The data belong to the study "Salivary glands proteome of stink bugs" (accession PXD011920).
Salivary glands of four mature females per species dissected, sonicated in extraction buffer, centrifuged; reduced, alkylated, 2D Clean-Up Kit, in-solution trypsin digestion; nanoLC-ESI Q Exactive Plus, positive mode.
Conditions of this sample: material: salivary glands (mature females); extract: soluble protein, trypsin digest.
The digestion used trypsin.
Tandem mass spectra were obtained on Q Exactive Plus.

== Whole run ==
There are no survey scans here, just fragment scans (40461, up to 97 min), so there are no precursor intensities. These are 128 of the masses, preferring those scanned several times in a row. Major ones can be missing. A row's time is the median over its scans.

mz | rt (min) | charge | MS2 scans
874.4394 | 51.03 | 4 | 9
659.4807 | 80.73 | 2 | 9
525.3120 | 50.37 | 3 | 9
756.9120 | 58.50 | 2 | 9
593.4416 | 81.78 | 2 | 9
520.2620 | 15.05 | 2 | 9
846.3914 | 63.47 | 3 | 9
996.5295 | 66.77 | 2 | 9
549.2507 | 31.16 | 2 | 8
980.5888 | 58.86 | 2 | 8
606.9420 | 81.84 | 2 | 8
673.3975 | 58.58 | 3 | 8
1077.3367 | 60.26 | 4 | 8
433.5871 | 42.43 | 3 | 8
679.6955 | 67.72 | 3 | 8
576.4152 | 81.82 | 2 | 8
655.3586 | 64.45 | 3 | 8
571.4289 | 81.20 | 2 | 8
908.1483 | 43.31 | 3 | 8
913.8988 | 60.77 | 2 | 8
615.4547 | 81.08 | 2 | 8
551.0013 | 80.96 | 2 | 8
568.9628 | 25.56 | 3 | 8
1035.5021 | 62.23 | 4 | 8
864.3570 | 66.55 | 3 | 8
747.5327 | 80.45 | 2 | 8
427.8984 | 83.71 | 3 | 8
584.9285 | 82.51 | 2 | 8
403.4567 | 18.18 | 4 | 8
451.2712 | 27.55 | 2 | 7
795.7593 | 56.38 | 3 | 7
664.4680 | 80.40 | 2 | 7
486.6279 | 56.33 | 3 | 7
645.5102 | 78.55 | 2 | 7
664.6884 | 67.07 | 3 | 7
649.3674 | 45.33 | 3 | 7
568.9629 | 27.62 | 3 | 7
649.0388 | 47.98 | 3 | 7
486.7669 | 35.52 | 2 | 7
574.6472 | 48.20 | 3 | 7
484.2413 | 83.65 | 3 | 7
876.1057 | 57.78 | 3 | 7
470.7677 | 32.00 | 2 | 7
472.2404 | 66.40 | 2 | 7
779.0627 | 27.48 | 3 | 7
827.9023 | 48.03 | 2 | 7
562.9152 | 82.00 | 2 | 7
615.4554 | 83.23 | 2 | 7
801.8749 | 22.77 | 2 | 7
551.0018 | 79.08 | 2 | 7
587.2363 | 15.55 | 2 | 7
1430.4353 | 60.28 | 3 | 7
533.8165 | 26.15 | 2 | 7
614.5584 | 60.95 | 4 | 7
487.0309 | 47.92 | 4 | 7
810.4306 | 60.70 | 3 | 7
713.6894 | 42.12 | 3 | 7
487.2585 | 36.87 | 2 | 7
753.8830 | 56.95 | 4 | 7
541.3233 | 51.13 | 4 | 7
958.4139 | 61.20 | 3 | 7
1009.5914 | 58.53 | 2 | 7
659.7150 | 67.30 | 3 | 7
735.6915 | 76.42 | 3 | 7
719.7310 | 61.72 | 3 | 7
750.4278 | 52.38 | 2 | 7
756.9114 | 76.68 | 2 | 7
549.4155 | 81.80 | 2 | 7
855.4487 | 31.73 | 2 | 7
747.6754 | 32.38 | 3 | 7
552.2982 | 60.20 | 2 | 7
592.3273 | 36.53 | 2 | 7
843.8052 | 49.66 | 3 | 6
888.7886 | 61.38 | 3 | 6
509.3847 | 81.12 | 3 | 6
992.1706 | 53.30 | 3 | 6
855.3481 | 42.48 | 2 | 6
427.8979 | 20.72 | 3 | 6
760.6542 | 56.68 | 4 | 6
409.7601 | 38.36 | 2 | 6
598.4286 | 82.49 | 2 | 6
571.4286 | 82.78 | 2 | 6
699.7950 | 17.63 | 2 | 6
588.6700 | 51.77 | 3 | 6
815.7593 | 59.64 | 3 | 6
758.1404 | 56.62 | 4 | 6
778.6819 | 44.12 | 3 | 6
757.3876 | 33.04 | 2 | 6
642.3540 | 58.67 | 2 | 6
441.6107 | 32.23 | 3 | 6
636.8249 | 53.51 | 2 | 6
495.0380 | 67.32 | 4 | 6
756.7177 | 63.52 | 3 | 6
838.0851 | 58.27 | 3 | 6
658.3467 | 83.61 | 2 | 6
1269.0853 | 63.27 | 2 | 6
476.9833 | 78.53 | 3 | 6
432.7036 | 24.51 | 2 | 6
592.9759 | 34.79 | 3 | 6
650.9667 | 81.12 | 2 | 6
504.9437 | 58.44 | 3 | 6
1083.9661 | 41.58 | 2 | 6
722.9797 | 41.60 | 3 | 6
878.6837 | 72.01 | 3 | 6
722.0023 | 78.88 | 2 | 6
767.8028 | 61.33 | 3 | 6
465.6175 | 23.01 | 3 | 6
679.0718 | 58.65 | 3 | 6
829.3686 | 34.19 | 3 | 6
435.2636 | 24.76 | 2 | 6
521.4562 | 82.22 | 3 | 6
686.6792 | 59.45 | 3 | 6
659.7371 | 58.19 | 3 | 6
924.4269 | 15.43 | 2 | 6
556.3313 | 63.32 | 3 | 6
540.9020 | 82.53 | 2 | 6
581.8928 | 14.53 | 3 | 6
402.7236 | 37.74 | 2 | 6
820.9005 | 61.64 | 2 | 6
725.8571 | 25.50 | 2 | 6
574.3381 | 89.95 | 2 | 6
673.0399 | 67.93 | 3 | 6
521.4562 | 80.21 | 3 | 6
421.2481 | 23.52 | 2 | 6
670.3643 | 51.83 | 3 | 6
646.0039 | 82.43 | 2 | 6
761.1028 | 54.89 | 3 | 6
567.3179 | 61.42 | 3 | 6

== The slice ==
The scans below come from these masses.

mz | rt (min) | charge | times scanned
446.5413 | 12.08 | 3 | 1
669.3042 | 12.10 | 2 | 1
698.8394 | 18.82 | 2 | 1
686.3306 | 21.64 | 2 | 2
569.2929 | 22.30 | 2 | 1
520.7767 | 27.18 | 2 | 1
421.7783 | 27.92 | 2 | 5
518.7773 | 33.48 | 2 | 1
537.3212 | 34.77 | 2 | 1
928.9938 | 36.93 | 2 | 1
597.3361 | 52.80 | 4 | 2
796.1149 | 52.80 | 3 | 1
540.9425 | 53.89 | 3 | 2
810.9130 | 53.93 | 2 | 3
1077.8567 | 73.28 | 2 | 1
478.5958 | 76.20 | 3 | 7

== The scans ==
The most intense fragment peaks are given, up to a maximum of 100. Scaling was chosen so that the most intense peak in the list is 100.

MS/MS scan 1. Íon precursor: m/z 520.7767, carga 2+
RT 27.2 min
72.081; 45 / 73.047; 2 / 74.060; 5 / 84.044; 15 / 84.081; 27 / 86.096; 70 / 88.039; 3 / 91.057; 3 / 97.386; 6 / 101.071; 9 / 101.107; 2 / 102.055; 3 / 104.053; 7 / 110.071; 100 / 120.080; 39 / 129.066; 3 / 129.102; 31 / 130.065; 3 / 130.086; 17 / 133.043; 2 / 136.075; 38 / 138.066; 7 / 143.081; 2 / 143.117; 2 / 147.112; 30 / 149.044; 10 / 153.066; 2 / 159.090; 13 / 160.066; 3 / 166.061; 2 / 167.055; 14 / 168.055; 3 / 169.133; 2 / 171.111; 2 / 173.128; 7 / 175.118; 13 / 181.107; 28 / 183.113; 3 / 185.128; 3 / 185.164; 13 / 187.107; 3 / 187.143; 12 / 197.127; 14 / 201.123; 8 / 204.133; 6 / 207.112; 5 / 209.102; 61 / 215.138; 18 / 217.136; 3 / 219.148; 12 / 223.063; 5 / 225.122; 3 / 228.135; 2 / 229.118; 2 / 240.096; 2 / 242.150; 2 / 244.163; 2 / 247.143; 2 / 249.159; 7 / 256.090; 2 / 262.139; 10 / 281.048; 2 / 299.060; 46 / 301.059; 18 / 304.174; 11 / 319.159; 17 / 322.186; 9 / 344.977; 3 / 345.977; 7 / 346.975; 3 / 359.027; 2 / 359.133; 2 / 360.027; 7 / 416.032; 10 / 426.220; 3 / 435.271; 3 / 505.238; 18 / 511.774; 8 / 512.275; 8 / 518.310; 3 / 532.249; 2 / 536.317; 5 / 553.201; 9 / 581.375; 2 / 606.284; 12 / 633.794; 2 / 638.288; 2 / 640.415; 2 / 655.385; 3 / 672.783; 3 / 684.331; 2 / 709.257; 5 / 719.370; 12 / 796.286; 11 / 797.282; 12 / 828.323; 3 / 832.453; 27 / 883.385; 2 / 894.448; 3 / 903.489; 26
Proposed sequence: HALLTWGDK (confidence 90%)
Fragment annotation:
- 110.071: imm H
- 86.096: imm L/I
- 209.102: b2
- 129.102: y1-18
- 147.112: y1
- 181.107: a2
- 832.453: y7
- 84.081: imm K-17
- 903.489: y8
- 505.238: y4
- 215.138: LT internal
- 319.159: y3
- 130.086: y1-17
- 197.127: LT-18 internal
- 159.090: imm W
- 719.370: y6
- 187.143: LT-28 internal
- 606.284: y5
- 304.174: b3-18
- 262.139: y2
- 322.186: b3
- 512.275: prec-18^2 isotope
- 511.774: prec-18^2
- 536.317: b5
- 74.060: imm T
- 435.271: b4
- 518.310: b5-18
- 88.039: imm D
- 185.128: AL internal
- 894.448: b8
- 359.133: WGD internal
- 101.107: imm K

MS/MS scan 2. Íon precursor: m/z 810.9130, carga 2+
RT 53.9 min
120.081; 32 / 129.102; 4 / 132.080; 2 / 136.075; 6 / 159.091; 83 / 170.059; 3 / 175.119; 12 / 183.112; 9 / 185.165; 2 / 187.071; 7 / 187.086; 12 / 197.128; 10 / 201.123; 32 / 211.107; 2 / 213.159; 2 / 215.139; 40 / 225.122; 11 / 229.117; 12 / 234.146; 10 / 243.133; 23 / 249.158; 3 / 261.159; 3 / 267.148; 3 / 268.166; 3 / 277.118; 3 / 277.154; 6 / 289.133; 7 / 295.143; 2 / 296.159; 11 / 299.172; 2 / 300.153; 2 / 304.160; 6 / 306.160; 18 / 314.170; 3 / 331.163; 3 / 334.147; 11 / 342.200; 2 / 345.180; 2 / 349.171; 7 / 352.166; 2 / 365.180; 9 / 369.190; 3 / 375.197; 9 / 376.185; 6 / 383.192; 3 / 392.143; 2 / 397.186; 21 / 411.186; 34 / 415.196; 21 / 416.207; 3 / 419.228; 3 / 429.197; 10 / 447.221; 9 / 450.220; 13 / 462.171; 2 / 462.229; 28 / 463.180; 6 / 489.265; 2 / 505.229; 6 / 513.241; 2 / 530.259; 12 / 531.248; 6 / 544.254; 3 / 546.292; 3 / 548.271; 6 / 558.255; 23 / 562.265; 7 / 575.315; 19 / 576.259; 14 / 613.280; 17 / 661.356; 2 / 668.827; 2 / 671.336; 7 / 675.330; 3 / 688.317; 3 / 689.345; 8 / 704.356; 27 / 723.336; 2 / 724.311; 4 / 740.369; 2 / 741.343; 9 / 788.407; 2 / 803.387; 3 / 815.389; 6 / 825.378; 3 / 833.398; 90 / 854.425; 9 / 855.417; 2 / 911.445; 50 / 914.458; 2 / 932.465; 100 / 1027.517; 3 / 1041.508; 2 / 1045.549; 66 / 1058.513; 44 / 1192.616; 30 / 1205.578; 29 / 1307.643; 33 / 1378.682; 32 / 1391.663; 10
Proposed sequence: ELADFLVEEISAER (confidence 99%)
Fragment annotation:
- 932.465: y8
- 833.398: y7
- 1045.549: y9
- 215.139: a2
- 411.186: b4-18
- 1307.643: y11
- 201.123: IS internal
- 1378.682: y12
- 120.081: imm F
- 1192.616: y10
- 462.229: y4
- 704.356: y6
- 243.133: b2
- 558.255: b5-18
- 575.315: y5
- 576.259: b5
- 175.119: y1
- 225.122: b2-18
- 296.159: b3-18
- 429.197: b4
- 183.112: IS-18 internal
- 375.197: y3
- 447.221: LADF internal
- 689.345: b6
- 671.336: b6-18
- 187.071: AD internal
- 376.185: DFL internal
- 815.389: y7-18
- 548.271: a5
- 304.160: y2
- 314.170: b3
- 261.159: FL internal
- 213.159: LV internal
- 300.153: LAD internal
- 661.356: a6
- 489.265: FLVE internal
- 914.458: y8-18
- 342.200: LVE internal
- 185.165: LV-28 internal
Another precursor seems to contribute: EVWFFGLQYTDSK (2+), giving b2 229.117, y2 234.146, y3 349.171, b3 415.196, y4 450.220, b4 562.265, y5 613.280, y6 741.343, y7 854.425, y8 911.445, y9 1058.513, y10 1205.578, y11 1391.663

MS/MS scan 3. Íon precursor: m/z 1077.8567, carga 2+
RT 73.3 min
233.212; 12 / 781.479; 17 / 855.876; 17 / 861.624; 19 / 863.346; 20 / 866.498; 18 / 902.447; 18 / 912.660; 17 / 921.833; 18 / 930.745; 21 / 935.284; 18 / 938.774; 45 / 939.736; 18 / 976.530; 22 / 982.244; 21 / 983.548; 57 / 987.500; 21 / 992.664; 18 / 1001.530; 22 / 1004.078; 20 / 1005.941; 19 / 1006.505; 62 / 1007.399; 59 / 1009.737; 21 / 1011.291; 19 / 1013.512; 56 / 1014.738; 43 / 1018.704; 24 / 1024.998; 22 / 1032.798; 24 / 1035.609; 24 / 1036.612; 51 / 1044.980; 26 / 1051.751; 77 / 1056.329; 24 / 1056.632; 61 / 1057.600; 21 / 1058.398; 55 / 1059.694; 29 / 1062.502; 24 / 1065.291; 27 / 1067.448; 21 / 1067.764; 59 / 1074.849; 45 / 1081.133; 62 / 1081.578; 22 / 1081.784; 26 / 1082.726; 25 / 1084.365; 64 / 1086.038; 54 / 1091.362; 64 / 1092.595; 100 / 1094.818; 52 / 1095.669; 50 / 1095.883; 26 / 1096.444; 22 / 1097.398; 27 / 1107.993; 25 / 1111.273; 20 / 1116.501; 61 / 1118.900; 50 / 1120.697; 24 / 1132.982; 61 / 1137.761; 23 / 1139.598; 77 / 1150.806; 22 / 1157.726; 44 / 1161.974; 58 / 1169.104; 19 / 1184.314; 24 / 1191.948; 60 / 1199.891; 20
Proposed sequence: no peptide assigned

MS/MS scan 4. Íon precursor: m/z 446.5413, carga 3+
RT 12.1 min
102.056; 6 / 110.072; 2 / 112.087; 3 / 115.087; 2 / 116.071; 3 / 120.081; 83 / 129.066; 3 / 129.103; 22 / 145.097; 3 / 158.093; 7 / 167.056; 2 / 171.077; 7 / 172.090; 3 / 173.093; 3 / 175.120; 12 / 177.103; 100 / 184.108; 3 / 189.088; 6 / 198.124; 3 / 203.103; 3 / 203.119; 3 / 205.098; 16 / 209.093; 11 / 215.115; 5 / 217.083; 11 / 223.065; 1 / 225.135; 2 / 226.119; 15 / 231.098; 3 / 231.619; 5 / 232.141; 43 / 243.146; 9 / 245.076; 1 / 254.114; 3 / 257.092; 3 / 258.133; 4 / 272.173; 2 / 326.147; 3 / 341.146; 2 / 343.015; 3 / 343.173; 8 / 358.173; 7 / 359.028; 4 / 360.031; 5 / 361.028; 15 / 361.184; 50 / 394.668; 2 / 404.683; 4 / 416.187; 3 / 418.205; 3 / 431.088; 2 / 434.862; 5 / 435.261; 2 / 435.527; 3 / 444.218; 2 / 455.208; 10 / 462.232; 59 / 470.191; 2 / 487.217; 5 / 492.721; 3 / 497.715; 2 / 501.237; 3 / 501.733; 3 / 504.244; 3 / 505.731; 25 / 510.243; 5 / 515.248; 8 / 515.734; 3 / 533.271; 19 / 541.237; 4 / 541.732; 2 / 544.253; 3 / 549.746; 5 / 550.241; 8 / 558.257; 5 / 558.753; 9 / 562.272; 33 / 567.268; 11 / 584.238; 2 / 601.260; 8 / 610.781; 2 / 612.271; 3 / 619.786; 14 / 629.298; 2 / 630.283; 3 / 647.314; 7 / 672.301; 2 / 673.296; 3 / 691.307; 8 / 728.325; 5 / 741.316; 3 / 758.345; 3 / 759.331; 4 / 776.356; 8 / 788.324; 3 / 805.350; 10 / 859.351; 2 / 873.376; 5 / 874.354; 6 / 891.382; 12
Proposed sequence: GFNKDENATEGR (confidence 99%)
Fragment annotation:
- 177.103: a2
- 120.081: imm F
- 462.232: y4
- 361.184: y3
- 232.141: y2
- 533.271: y5
- 205.098: b2
- 891.382: y8
- 175.120: y1
- 217.083: DE-28 internal
- 567.268: y10^2
- 805.350: b7
- 558.753: y10-17^2
- 243.146: NK internal
- 691.307: b6
- 776.356: y7
- 343.173: y3-18
- 158.093: y1-17
- 647.314: y6
- 358.173: NKD internal
- 874.354: y8-17
- 102.056: imm E
- 231.619: y4^2
- 215.115: y2-17
- 510.243: y9^2
- 558.257: y10-18^2
- 487.217: NKDE internal
- 873.376: y8-18
- 759.331: y7-17
- 258.133: y5-18^2
- 173.093: AT internal
- 673.296: b6-18
- 758.345: y7-18
- 172.090: y3-18^2
- 630.283: y6-17
- 501.733: y9-17^2
- 112.087: imm R-17
- 788.324: b7-17
- 544.253: b5-18
- 145.097: AT-28 internal
- 231.098: TE internal
- 501.237: y9-18^2
- 203.103: TE-28 internal
- 629.298: y6-18
- 444.218: y4-18
- 394.668: b7-17^2
- 245.076: DE internal

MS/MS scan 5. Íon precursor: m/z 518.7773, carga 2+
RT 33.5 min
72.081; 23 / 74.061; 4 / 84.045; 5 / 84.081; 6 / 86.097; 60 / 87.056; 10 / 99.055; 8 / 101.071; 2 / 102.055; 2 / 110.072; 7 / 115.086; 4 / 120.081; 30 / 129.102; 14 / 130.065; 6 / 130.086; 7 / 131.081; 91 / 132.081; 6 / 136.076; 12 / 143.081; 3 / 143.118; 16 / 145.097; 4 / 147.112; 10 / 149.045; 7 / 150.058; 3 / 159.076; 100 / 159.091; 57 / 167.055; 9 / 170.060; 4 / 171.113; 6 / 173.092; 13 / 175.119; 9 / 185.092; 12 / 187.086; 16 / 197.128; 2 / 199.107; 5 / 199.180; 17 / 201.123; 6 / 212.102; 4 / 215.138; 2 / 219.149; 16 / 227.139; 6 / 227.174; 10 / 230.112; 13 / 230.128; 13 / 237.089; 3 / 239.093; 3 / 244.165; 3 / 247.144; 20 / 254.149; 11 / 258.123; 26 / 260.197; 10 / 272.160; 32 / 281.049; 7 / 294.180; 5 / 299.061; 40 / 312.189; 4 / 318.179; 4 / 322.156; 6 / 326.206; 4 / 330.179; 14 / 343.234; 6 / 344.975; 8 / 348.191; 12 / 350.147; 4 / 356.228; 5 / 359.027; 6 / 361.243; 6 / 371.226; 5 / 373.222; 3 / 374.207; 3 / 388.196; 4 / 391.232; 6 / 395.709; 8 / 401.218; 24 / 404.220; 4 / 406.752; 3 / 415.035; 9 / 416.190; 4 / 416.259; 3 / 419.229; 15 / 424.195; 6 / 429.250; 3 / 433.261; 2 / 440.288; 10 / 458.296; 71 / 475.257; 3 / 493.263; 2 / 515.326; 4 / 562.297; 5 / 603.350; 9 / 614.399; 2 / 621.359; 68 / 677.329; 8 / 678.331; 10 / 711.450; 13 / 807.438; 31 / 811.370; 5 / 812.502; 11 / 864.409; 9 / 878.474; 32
Proposed sequence: SAAWYPTLK (confidence 99%)
Fragment annotation:
- 159.076: b2
- 131.081: a2
- 458.296: y4
- 621.359: y5
- 86.097: imm L/I
- 159.091: imm W
- 878.474: y7
- 807.438: y6
- 258.123: AW internal
- 129.102: y1-18
- 230.128: AW-28 internal
- 230.112: b3
- 136.076: imm Y
- 147.112: y1
- 440.288: y4-18
- 260.197: y2
- 603.350: y5-18
- 395.709: y6-17^2
- 130.086: y1-17
- 84.081: imm K-17
- 322.156: WY-28 internal
- 343.234: y3-18
- 171.113: PT-28 internal
- 361.243: y3
- 199.107: PT internal
- 294.180: PTL-18 internal
- 115.086: AA-28 internal
- 312.189: PTL internal
- 388.196: a4
- 212.102: b3-18
- 416.190: b4
- 74.061: imm T
- 350.147: WY internal
- 404.220: y6^2
- 143.081: AA internal
- 475.257: y8^2
- 215.138: TL internal
- 197.128: TL-18 internal

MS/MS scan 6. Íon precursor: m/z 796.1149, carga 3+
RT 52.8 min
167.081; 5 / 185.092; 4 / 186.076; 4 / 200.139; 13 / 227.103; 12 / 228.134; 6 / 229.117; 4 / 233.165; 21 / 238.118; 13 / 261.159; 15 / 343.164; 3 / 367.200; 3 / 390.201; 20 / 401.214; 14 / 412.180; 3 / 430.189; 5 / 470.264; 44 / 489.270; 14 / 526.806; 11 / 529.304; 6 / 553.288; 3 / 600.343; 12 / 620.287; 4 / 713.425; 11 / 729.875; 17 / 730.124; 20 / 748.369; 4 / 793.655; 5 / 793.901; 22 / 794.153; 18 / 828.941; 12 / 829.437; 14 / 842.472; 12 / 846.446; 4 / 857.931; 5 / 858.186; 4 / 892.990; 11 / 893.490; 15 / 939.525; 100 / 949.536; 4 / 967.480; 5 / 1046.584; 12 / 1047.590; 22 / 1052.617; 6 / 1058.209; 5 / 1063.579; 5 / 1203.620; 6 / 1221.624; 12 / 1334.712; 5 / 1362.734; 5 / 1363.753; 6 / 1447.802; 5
Proposed sequence: FLEVIKPFC(cam)SILPEIAKPER (confidence 99%)
Fragment annotation:
- 939.525: y8
- 470.264: y8^2
- 233.165: a2
- 390.201: b3
- 261.159: b2
- 893.490: y15^2 isotope
- 489.270: b4
- 829.437: y14^2 isotope
- 401.214: y3
- 200.139: AK internal
- 842.472: y7
- 1221.624: b10
- 227.103: PE internal
- 828.941: y14^2
- 600.343: y5
- 892.990: y15^2
- 713.425: y6
- 526.806: y9^2
- 1203.620: b10-18
- 529.304: y4
- 1052.617: y9
- 1447.802: b12
- 1063.579: y18^2
- 1334.712: b11
- 949.536: y16^2
- 229.117: EV internal

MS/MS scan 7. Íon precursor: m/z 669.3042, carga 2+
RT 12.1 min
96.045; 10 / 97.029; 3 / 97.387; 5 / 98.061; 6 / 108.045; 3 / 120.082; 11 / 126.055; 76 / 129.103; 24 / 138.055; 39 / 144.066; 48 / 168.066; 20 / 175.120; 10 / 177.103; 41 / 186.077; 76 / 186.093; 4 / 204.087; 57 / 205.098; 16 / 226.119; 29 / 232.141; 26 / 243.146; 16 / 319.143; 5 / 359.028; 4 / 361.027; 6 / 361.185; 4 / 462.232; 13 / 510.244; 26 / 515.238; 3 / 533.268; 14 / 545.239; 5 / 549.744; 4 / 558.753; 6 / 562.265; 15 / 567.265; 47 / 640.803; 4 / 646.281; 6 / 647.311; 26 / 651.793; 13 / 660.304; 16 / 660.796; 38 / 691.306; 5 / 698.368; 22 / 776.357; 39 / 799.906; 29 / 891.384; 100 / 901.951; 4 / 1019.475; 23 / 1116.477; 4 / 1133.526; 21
The same neutral mass as scan 4, at another charge and at about the same time. The peaks in common include that scan's y3, y4, y5, y6, y7, y8, y9^2 and y10^2.
Proposed sequence: GFNKDENATEGR (confidence 90%)
Fragment annotation:
- 891.384: y8
- 567.265: y10^2
- 177.103: a2
- 776.357: y7
- 660.796: prec-17^2
- 232.141: y2
- 647.311: y6
- 510.244: y9^2
- 1019.475: y9
- 1133.526: y10
- 243.146: NK internal
- 205.098: b2
- 660.304: prec-18^2
- 562.265: b5
- 533.268: y5
- 462.232: y4
- 120.082: imm F
- 175.120: y1
- 558.753: y10-17^2
- 319.143: b3
- 545.239: b5-17
- 691.306: b6
- 640.803: y11^2
- 361.185: y3

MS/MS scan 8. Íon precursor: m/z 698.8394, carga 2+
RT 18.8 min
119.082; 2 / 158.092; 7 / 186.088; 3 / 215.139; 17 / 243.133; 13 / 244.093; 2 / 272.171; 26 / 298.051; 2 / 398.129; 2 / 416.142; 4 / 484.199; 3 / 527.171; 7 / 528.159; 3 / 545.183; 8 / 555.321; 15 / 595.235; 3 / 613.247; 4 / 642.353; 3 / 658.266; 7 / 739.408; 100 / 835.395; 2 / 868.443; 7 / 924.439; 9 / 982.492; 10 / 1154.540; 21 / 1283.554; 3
Proposed sequence: IEGDNEPSPSVPR (confidence 99%)
Fragment annotation:
- 739.408: y7
- 272.171: y2
- 1154.540: y11
- 215.139: a2
- 555.321: y5
- 243.133: b2
- 982.492: y9
- 158.092: y1-17
- 658.266: b6
- 868.443: y8
- 416.142: EGDN internal
- 642.353: y6
- 244.093: NE internal

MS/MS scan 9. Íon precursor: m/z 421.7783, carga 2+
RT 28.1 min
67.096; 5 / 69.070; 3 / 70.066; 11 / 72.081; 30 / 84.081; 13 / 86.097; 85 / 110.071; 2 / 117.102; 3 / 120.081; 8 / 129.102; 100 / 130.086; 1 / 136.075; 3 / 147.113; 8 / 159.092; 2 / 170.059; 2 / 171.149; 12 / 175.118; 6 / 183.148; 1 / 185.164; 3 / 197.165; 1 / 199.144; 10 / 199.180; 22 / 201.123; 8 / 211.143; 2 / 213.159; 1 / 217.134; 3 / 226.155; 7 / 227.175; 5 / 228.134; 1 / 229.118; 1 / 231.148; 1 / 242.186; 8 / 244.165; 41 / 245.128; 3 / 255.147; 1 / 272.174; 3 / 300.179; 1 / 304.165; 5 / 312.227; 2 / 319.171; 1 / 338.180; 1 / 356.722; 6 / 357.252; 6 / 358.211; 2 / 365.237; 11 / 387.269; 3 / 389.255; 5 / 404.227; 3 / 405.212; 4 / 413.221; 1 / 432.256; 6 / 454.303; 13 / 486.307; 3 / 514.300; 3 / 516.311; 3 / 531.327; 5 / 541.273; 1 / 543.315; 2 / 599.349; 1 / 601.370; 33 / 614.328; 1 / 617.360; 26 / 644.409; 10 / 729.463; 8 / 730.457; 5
Proposed sequence: IKFPLPK (confidence 98%)
Fragment annotation:
- 129.102: y1-18
- 86.097: imm L/I
- 244.165: y2
- 601.370: y5
- 84.081: imm K-17
- 454.303: y4
- 70.066: imm P
- 365.237: y6^2
- 242.186: b2
- 729.463: y6
- 120.081: imm F
- 147.113: y1
- 226.155: y2-18
- 357.252: y3
- 356.722: y6-17^2
- 389.255: b3
- 245.128: FP internal
- 217.134: FP-28 internal
- 486.307: b4
- 211.143: PL internal
- 358.211: FPL internal
- 130.086: y1-17
- 183.148: PL-28 internal
Another precursor seems to contribute: VVLVLSGR (2+), giving y1 175.118, b2 199.144, b3 312.227, y3 319.171, y4 432.256, y5 531.327, y6 644.409

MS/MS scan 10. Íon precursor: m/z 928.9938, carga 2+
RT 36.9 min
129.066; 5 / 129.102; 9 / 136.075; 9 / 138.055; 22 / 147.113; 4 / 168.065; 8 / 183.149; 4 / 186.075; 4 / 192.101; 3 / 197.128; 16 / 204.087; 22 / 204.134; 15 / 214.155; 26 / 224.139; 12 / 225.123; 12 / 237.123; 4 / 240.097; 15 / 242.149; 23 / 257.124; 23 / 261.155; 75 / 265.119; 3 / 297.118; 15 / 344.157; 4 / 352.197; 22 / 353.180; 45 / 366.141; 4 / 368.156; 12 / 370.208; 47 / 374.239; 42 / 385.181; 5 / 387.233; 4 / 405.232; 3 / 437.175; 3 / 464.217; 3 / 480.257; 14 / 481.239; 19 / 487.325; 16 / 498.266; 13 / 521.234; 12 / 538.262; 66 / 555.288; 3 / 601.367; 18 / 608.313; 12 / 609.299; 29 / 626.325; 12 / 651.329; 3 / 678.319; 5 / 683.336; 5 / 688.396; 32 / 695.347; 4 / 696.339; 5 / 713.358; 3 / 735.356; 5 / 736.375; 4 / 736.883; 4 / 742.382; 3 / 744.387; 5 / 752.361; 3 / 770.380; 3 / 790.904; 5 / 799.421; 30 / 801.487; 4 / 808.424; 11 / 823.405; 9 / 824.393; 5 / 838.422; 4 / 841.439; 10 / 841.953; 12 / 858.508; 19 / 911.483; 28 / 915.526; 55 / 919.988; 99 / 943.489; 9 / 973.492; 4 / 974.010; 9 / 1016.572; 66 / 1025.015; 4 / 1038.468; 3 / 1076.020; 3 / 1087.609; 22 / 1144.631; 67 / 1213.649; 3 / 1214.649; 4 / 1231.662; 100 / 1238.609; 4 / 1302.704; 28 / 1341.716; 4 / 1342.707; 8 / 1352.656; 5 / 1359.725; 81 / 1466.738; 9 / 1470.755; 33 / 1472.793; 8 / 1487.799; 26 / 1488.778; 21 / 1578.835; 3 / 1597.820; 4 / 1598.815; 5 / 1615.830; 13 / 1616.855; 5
Proposed sequence: QLQQGASGATGGLSNLLGGK (confidence 99%)
Fragment annotation:
- 1231.662: y14
- 919.988: prec-18^2
- 1359.725: y16
- 261.155: y3
- 1144.631: y13
- 1016.572: y11
- 538.262: b5-17
- 915.526: y10
- 370.208: b3
- 353.180: b3-17
- 374.239: y4
- 1470.755: y17-17
- 688.396: y7
- 799.421: y18-18^2
- 609.299: b6-17
- 1302.704: y15
- 214.155: a2
- 242.149: b2
- 257.124: QQ internal
- 1087.609: y12
- 352.197: b3-18
- 481.239: b4-17
- 858.508: y9
- 601.367: y6
- 487.325: y5
- 204.134: y2
- 480.257: b4-18
- 498.266: b4
- 1615.830: y18
- 225.123: b2-17
- 608.313: b6-18
- 626.325: b6
- 224.139: b2-18
- 808.424: y18^2
- 129.102: y1-18
- 823.405: b9-18
- 1342.707: y16-17
- 129.066: GA internal
- 1598.815: y18-17
- 385.181: QQGA internal
- 744.387: y17^2
- 824.393: b9-17
- 1352.656: b15-18
- 1341.716: y16-18
- 147.113: y1
- 801.487: y8
- 695.347: b7-18
- 344.157: QGAS internal
- 1597.820: y18-18
- 1214.649: y14-18 isotope
- 1238.609: b14-18
- 1578.835: b17-18
- 770.380: b8
- 1213.649: y14-18
- 555.288: b5
- 742.382: a8
- 713.358: b7
- 752.361: b8-18

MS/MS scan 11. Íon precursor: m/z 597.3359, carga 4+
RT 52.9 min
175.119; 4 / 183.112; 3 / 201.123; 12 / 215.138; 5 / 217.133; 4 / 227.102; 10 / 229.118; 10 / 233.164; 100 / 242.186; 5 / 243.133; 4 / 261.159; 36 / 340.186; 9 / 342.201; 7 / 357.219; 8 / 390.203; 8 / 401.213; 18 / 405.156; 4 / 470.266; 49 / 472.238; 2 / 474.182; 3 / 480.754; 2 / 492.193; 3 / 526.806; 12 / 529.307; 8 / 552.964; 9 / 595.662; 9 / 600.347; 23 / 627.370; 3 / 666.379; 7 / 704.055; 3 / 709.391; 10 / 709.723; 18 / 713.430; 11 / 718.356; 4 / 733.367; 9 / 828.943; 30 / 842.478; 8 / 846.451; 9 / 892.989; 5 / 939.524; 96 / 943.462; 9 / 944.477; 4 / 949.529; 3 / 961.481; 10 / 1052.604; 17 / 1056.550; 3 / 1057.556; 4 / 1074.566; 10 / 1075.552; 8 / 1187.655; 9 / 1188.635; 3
The same neutral mass as scan 6, at another charge and at about the same time. The peaks in common include that scan's y7, y8, y8^2, y9, y9^2, y14^2, y15^2 and y16^2.
Proposed sequence: FLEVIKPFC(cam)SILPEIAKPER (confidence 99%)
Fragment annotation:
- 233.164: a2
- 939.524: y8
- 470.266: y8^2
- 261.159: b2
- 828.943: y14^2
- 600.347: y5
- 401.213: y3
- 709.723: y18^3 isotope
- 1052.604: y9
- 526.806: y9^2
- 201.123: SI internal
- 713.430: y6
- 229.118: EV internal
- 709.391: y18^3
- 227.102: PE internal
- 595.662: y15^3
- 340.186: LPE internal
- 552.964: y14^3
- 529.307: y4
- 357.219: y6^2
- 842.478: y7
- 390.203: b3
- 342.201: LEV internal
- 666.379: y17^3
- 242.186: IK internal
- 892.989: y15^2
- 215.138: LE-28 internal
- 718.356: PFC(cam)SIL internal
- 175.119: y1
- 243.133: LE internal
- 405.156: PFC(cam) internal
- 492.193: PFC(cam)S internal
- 183.112: SI-18 internal
- 949.529: y16^2

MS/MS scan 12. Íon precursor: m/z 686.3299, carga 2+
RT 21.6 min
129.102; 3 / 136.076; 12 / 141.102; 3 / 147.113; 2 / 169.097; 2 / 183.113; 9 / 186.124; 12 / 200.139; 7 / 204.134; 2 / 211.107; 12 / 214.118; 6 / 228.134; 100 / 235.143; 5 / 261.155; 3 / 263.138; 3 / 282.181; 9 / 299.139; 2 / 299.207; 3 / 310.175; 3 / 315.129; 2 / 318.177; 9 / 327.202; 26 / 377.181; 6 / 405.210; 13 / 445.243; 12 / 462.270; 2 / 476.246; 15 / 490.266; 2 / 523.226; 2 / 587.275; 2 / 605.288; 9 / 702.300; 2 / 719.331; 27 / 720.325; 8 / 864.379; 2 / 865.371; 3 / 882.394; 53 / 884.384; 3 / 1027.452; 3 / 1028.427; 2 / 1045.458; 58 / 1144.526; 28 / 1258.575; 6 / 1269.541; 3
Proposed sequence: INVYYNEASGGGK (confidence 99%)
Fragment annotation:
- 228.134: b2
- 1045.458: y10
- 882.394: y9
- 1144.526: y11
- 719.331: y8
- 327.202: b3
- 476.246: y6
- 405.210: y5
- 136.076: imm Y
- 211.107: b2-17
- 186.124: y2-18
- 318.177: y4
- 605.288: y7
- 200.139: a2
- 214.118: NV internal
- 1258.575: y12
- 377.181: NVY internal
- 235.143: VY-28 internal
- 129.102: y1-18
- 263.138: VY internal
- 1027.452: y10-18
- 261.155: y3
- 310.175: b3-17
- 865.371: y9-17
- 299.207: a3
- 147.113: y1
- 864.379: y9-18
- 702.300: y8-17
- 204.134: y2
- 462.270: a4
- 1028.427: y10-17
- 587.275: y7-18
- 490.266: b4
- 315.129: NEA internal

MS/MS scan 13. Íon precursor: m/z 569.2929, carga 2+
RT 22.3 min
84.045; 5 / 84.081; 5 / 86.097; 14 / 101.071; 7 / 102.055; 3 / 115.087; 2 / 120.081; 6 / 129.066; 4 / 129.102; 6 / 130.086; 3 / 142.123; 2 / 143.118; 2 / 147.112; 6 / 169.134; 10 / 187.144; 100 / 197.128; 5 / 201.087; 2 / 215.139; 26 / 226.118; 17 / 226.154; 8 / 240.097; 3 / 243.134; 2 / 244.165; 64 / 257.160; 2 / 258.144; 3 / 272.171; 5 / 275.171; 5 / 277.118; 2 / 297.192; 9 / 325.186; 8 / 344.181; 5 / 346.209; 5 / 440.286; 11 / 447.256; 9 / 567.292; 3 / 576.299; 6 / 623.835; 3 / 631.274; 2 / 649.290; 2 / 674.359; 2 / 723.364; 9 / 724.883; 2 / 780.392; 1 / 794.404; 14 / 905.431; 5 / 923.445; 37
Proposed sequence: TIEAFETAQK (confidence 99%)
Fragment annotation:
- 187.144: a2
- 923.445: y8
- 215.139: b2
- 794.404: y7
- 86.097: imm L/I
- 447.256: y4
- 723.364: y6
- 101.071: imm Q
- 120.081: imm F
- 129.102: y1-18
- 147.112: y1
- 576.299: y5
- 905.431: y8-18
- 344.181: b3
- 346.209: y3
- 84.045: imm E-18
- 84.081: imm K-17
- 197.128: b2-18
- 275.171: y2
- 102.055: imm E
- 258.144: y2-17
- 130.086: y1-17
- 277.118: FE internal
- 243.134: IE internal
- 257.160: y2-18
- 201.087: EA internal

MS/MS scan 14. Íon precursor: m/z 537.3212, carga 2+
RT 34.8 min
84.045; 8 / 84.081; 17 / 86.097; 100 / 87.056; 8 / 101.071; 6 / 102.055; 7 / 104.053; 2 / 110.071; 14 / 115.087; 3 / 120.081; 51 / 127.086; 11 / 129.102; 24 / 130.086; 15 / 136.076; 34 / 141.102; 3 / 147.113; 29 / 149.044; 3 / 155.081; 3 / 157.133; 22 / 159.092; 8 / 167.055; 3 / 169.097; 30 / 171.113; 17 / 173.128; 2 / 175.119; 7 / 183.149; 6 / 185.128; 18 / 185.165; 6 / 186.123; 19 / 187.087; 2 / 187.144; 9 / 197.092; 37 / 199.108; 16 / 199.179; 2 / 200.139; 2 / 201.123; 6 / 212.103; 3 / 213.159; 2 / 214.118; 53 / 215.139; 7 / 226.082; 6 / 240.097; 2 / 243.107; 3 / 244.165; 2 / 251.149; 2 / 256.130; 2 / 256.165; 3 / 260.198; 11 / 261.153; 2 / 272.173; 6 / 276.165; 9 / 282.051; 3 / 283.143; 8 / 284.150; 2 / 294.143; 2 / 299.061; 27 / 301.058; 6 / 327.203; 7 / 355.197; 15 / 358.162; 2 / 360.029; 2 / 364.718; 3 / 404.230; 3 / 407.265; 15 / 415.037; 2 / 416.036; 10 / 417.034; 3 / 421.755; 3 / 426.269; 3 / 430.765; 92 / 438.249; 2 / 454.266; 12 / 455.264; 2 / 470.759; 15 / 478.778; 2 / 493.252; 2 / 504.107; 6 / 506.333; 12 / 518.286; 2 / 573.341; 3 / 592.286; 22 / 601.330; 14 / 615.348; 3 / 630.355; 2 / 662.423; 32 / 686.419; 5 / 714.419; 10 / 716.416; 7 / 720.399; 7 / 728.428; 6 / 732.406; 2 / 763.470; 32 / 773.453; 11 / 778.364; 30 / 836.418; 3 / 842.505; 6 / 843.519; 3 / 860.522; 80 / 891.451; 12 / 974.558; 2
Proposed sequence: VNPTGVVFLK (confidence 99%)
Fragment annotation:
- 86.097: imm L/I
- 430.765: y8^2
- 860.522: y8
- 214.118: b2
- 120.081: imm F
- 197.092: b2-17
- 662.423: y6
- 763.470: y7
- 147.113: y1
- 129.102: y1-18
- 186.123: a2
- 84.081: imm K-17
- 171.113: PT-28 internal
- 199.108: PT internal
- 407.265: y3
- 130.086: y1-17
- 355.197: PTGV internal
- 601.330: PTGVVF internal
- 506.333: y4
- 454.266: PTGVV internal
- 260.198: y2
- 87.056: imm N
- 842.505: y8-18
- 212.103: NP internal
- 256.165: GVV internal
- 478.778: y9-18^2
- 256.130: PTG internal
- 294.143: b3-17
- 974.558: y9

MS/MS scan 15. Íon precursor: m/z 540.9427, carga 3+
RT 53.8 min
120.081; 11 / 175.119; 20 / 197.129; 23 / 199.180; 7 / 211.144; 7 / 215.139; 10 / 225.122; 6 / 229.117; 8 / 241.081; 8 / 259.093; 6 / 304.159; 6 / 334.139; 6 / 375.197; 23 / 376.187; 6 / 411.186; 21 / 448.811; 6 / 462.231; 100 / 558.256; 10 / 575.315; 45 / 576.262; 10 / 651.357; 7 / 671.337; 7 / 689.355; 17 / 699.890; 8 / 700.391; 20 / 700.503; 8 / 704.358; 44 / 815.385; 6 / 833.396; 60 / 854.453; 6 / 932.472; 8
Same neutral mass as scan 2, in a different charge state and at about the same time. Shared peaks include scan 2's y1, y2, y3, y4, y5, y6, y7 and y8.
Proposed sequence: ELADFLVEEISAER (confidence 99%)
Fragment annotation:
- 462.231: y4
- 833.396: y7
- 575.315: y5
- 704.358: y6
- 375.197: y3
- 411.186: b4-18
- 175.119: y1
- 689.355: b6
- 120.081: imm F
- 215.139: a2
- 576.262: b5
- 558.256: b5-18
- 229.117: VE internal
- 932.472: y8
- 241.081: EE-18 internal
- 671.337: b6-18
- 815.385: y7-18
- 376.187: DFL internal
- 334.139: ADF internal
- 259.093: EE internal
- 304.159: y2
- 225.122: b2-18

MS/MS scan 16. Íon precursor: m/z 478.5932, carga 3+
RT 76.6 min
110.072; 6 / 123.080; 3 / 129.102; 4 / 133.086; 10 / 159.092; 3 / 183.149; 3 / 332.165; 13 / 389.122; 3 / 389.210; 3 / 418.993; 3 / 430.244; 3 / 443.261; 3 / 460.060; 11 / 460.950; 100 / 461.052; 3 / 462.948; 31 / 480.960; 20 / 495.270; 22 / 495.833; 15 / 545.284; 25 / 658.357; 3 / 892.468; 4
Proposed sequence: unknown

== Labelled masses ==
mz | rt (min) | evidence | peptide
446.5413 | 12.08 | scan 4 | GFNKDENATEGR
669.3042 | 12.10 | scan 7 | GFNKDENATEGR
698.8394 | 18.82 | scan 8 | IEGDNEPSPSVPR
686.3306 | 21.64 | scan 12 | INVYYNEASGGGK
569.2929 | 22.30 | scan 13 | TIEAFETAQK
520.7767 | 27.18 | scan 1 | HALLTWGDK
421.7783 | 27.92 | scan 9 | IKFPLPK
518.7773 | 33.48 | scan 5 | SAAWYPTLK
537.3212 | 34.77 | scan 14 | VNPTGVVFLK
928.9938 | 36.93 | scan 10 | QLQQGASGATGGLSNLLGGK
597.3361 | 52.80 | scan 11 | FLEVIKPFC(cam)SILPEIAKPER
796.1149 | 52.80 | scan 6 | FLEVIKPFC(cam)SILPEIAKPER
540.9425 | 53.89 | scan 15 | ELADFLVEEISAER
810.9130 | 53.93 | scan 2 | ELADFLVEEISAER
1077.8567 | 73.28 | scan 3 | unassigned
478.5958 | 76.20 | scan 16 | unassigned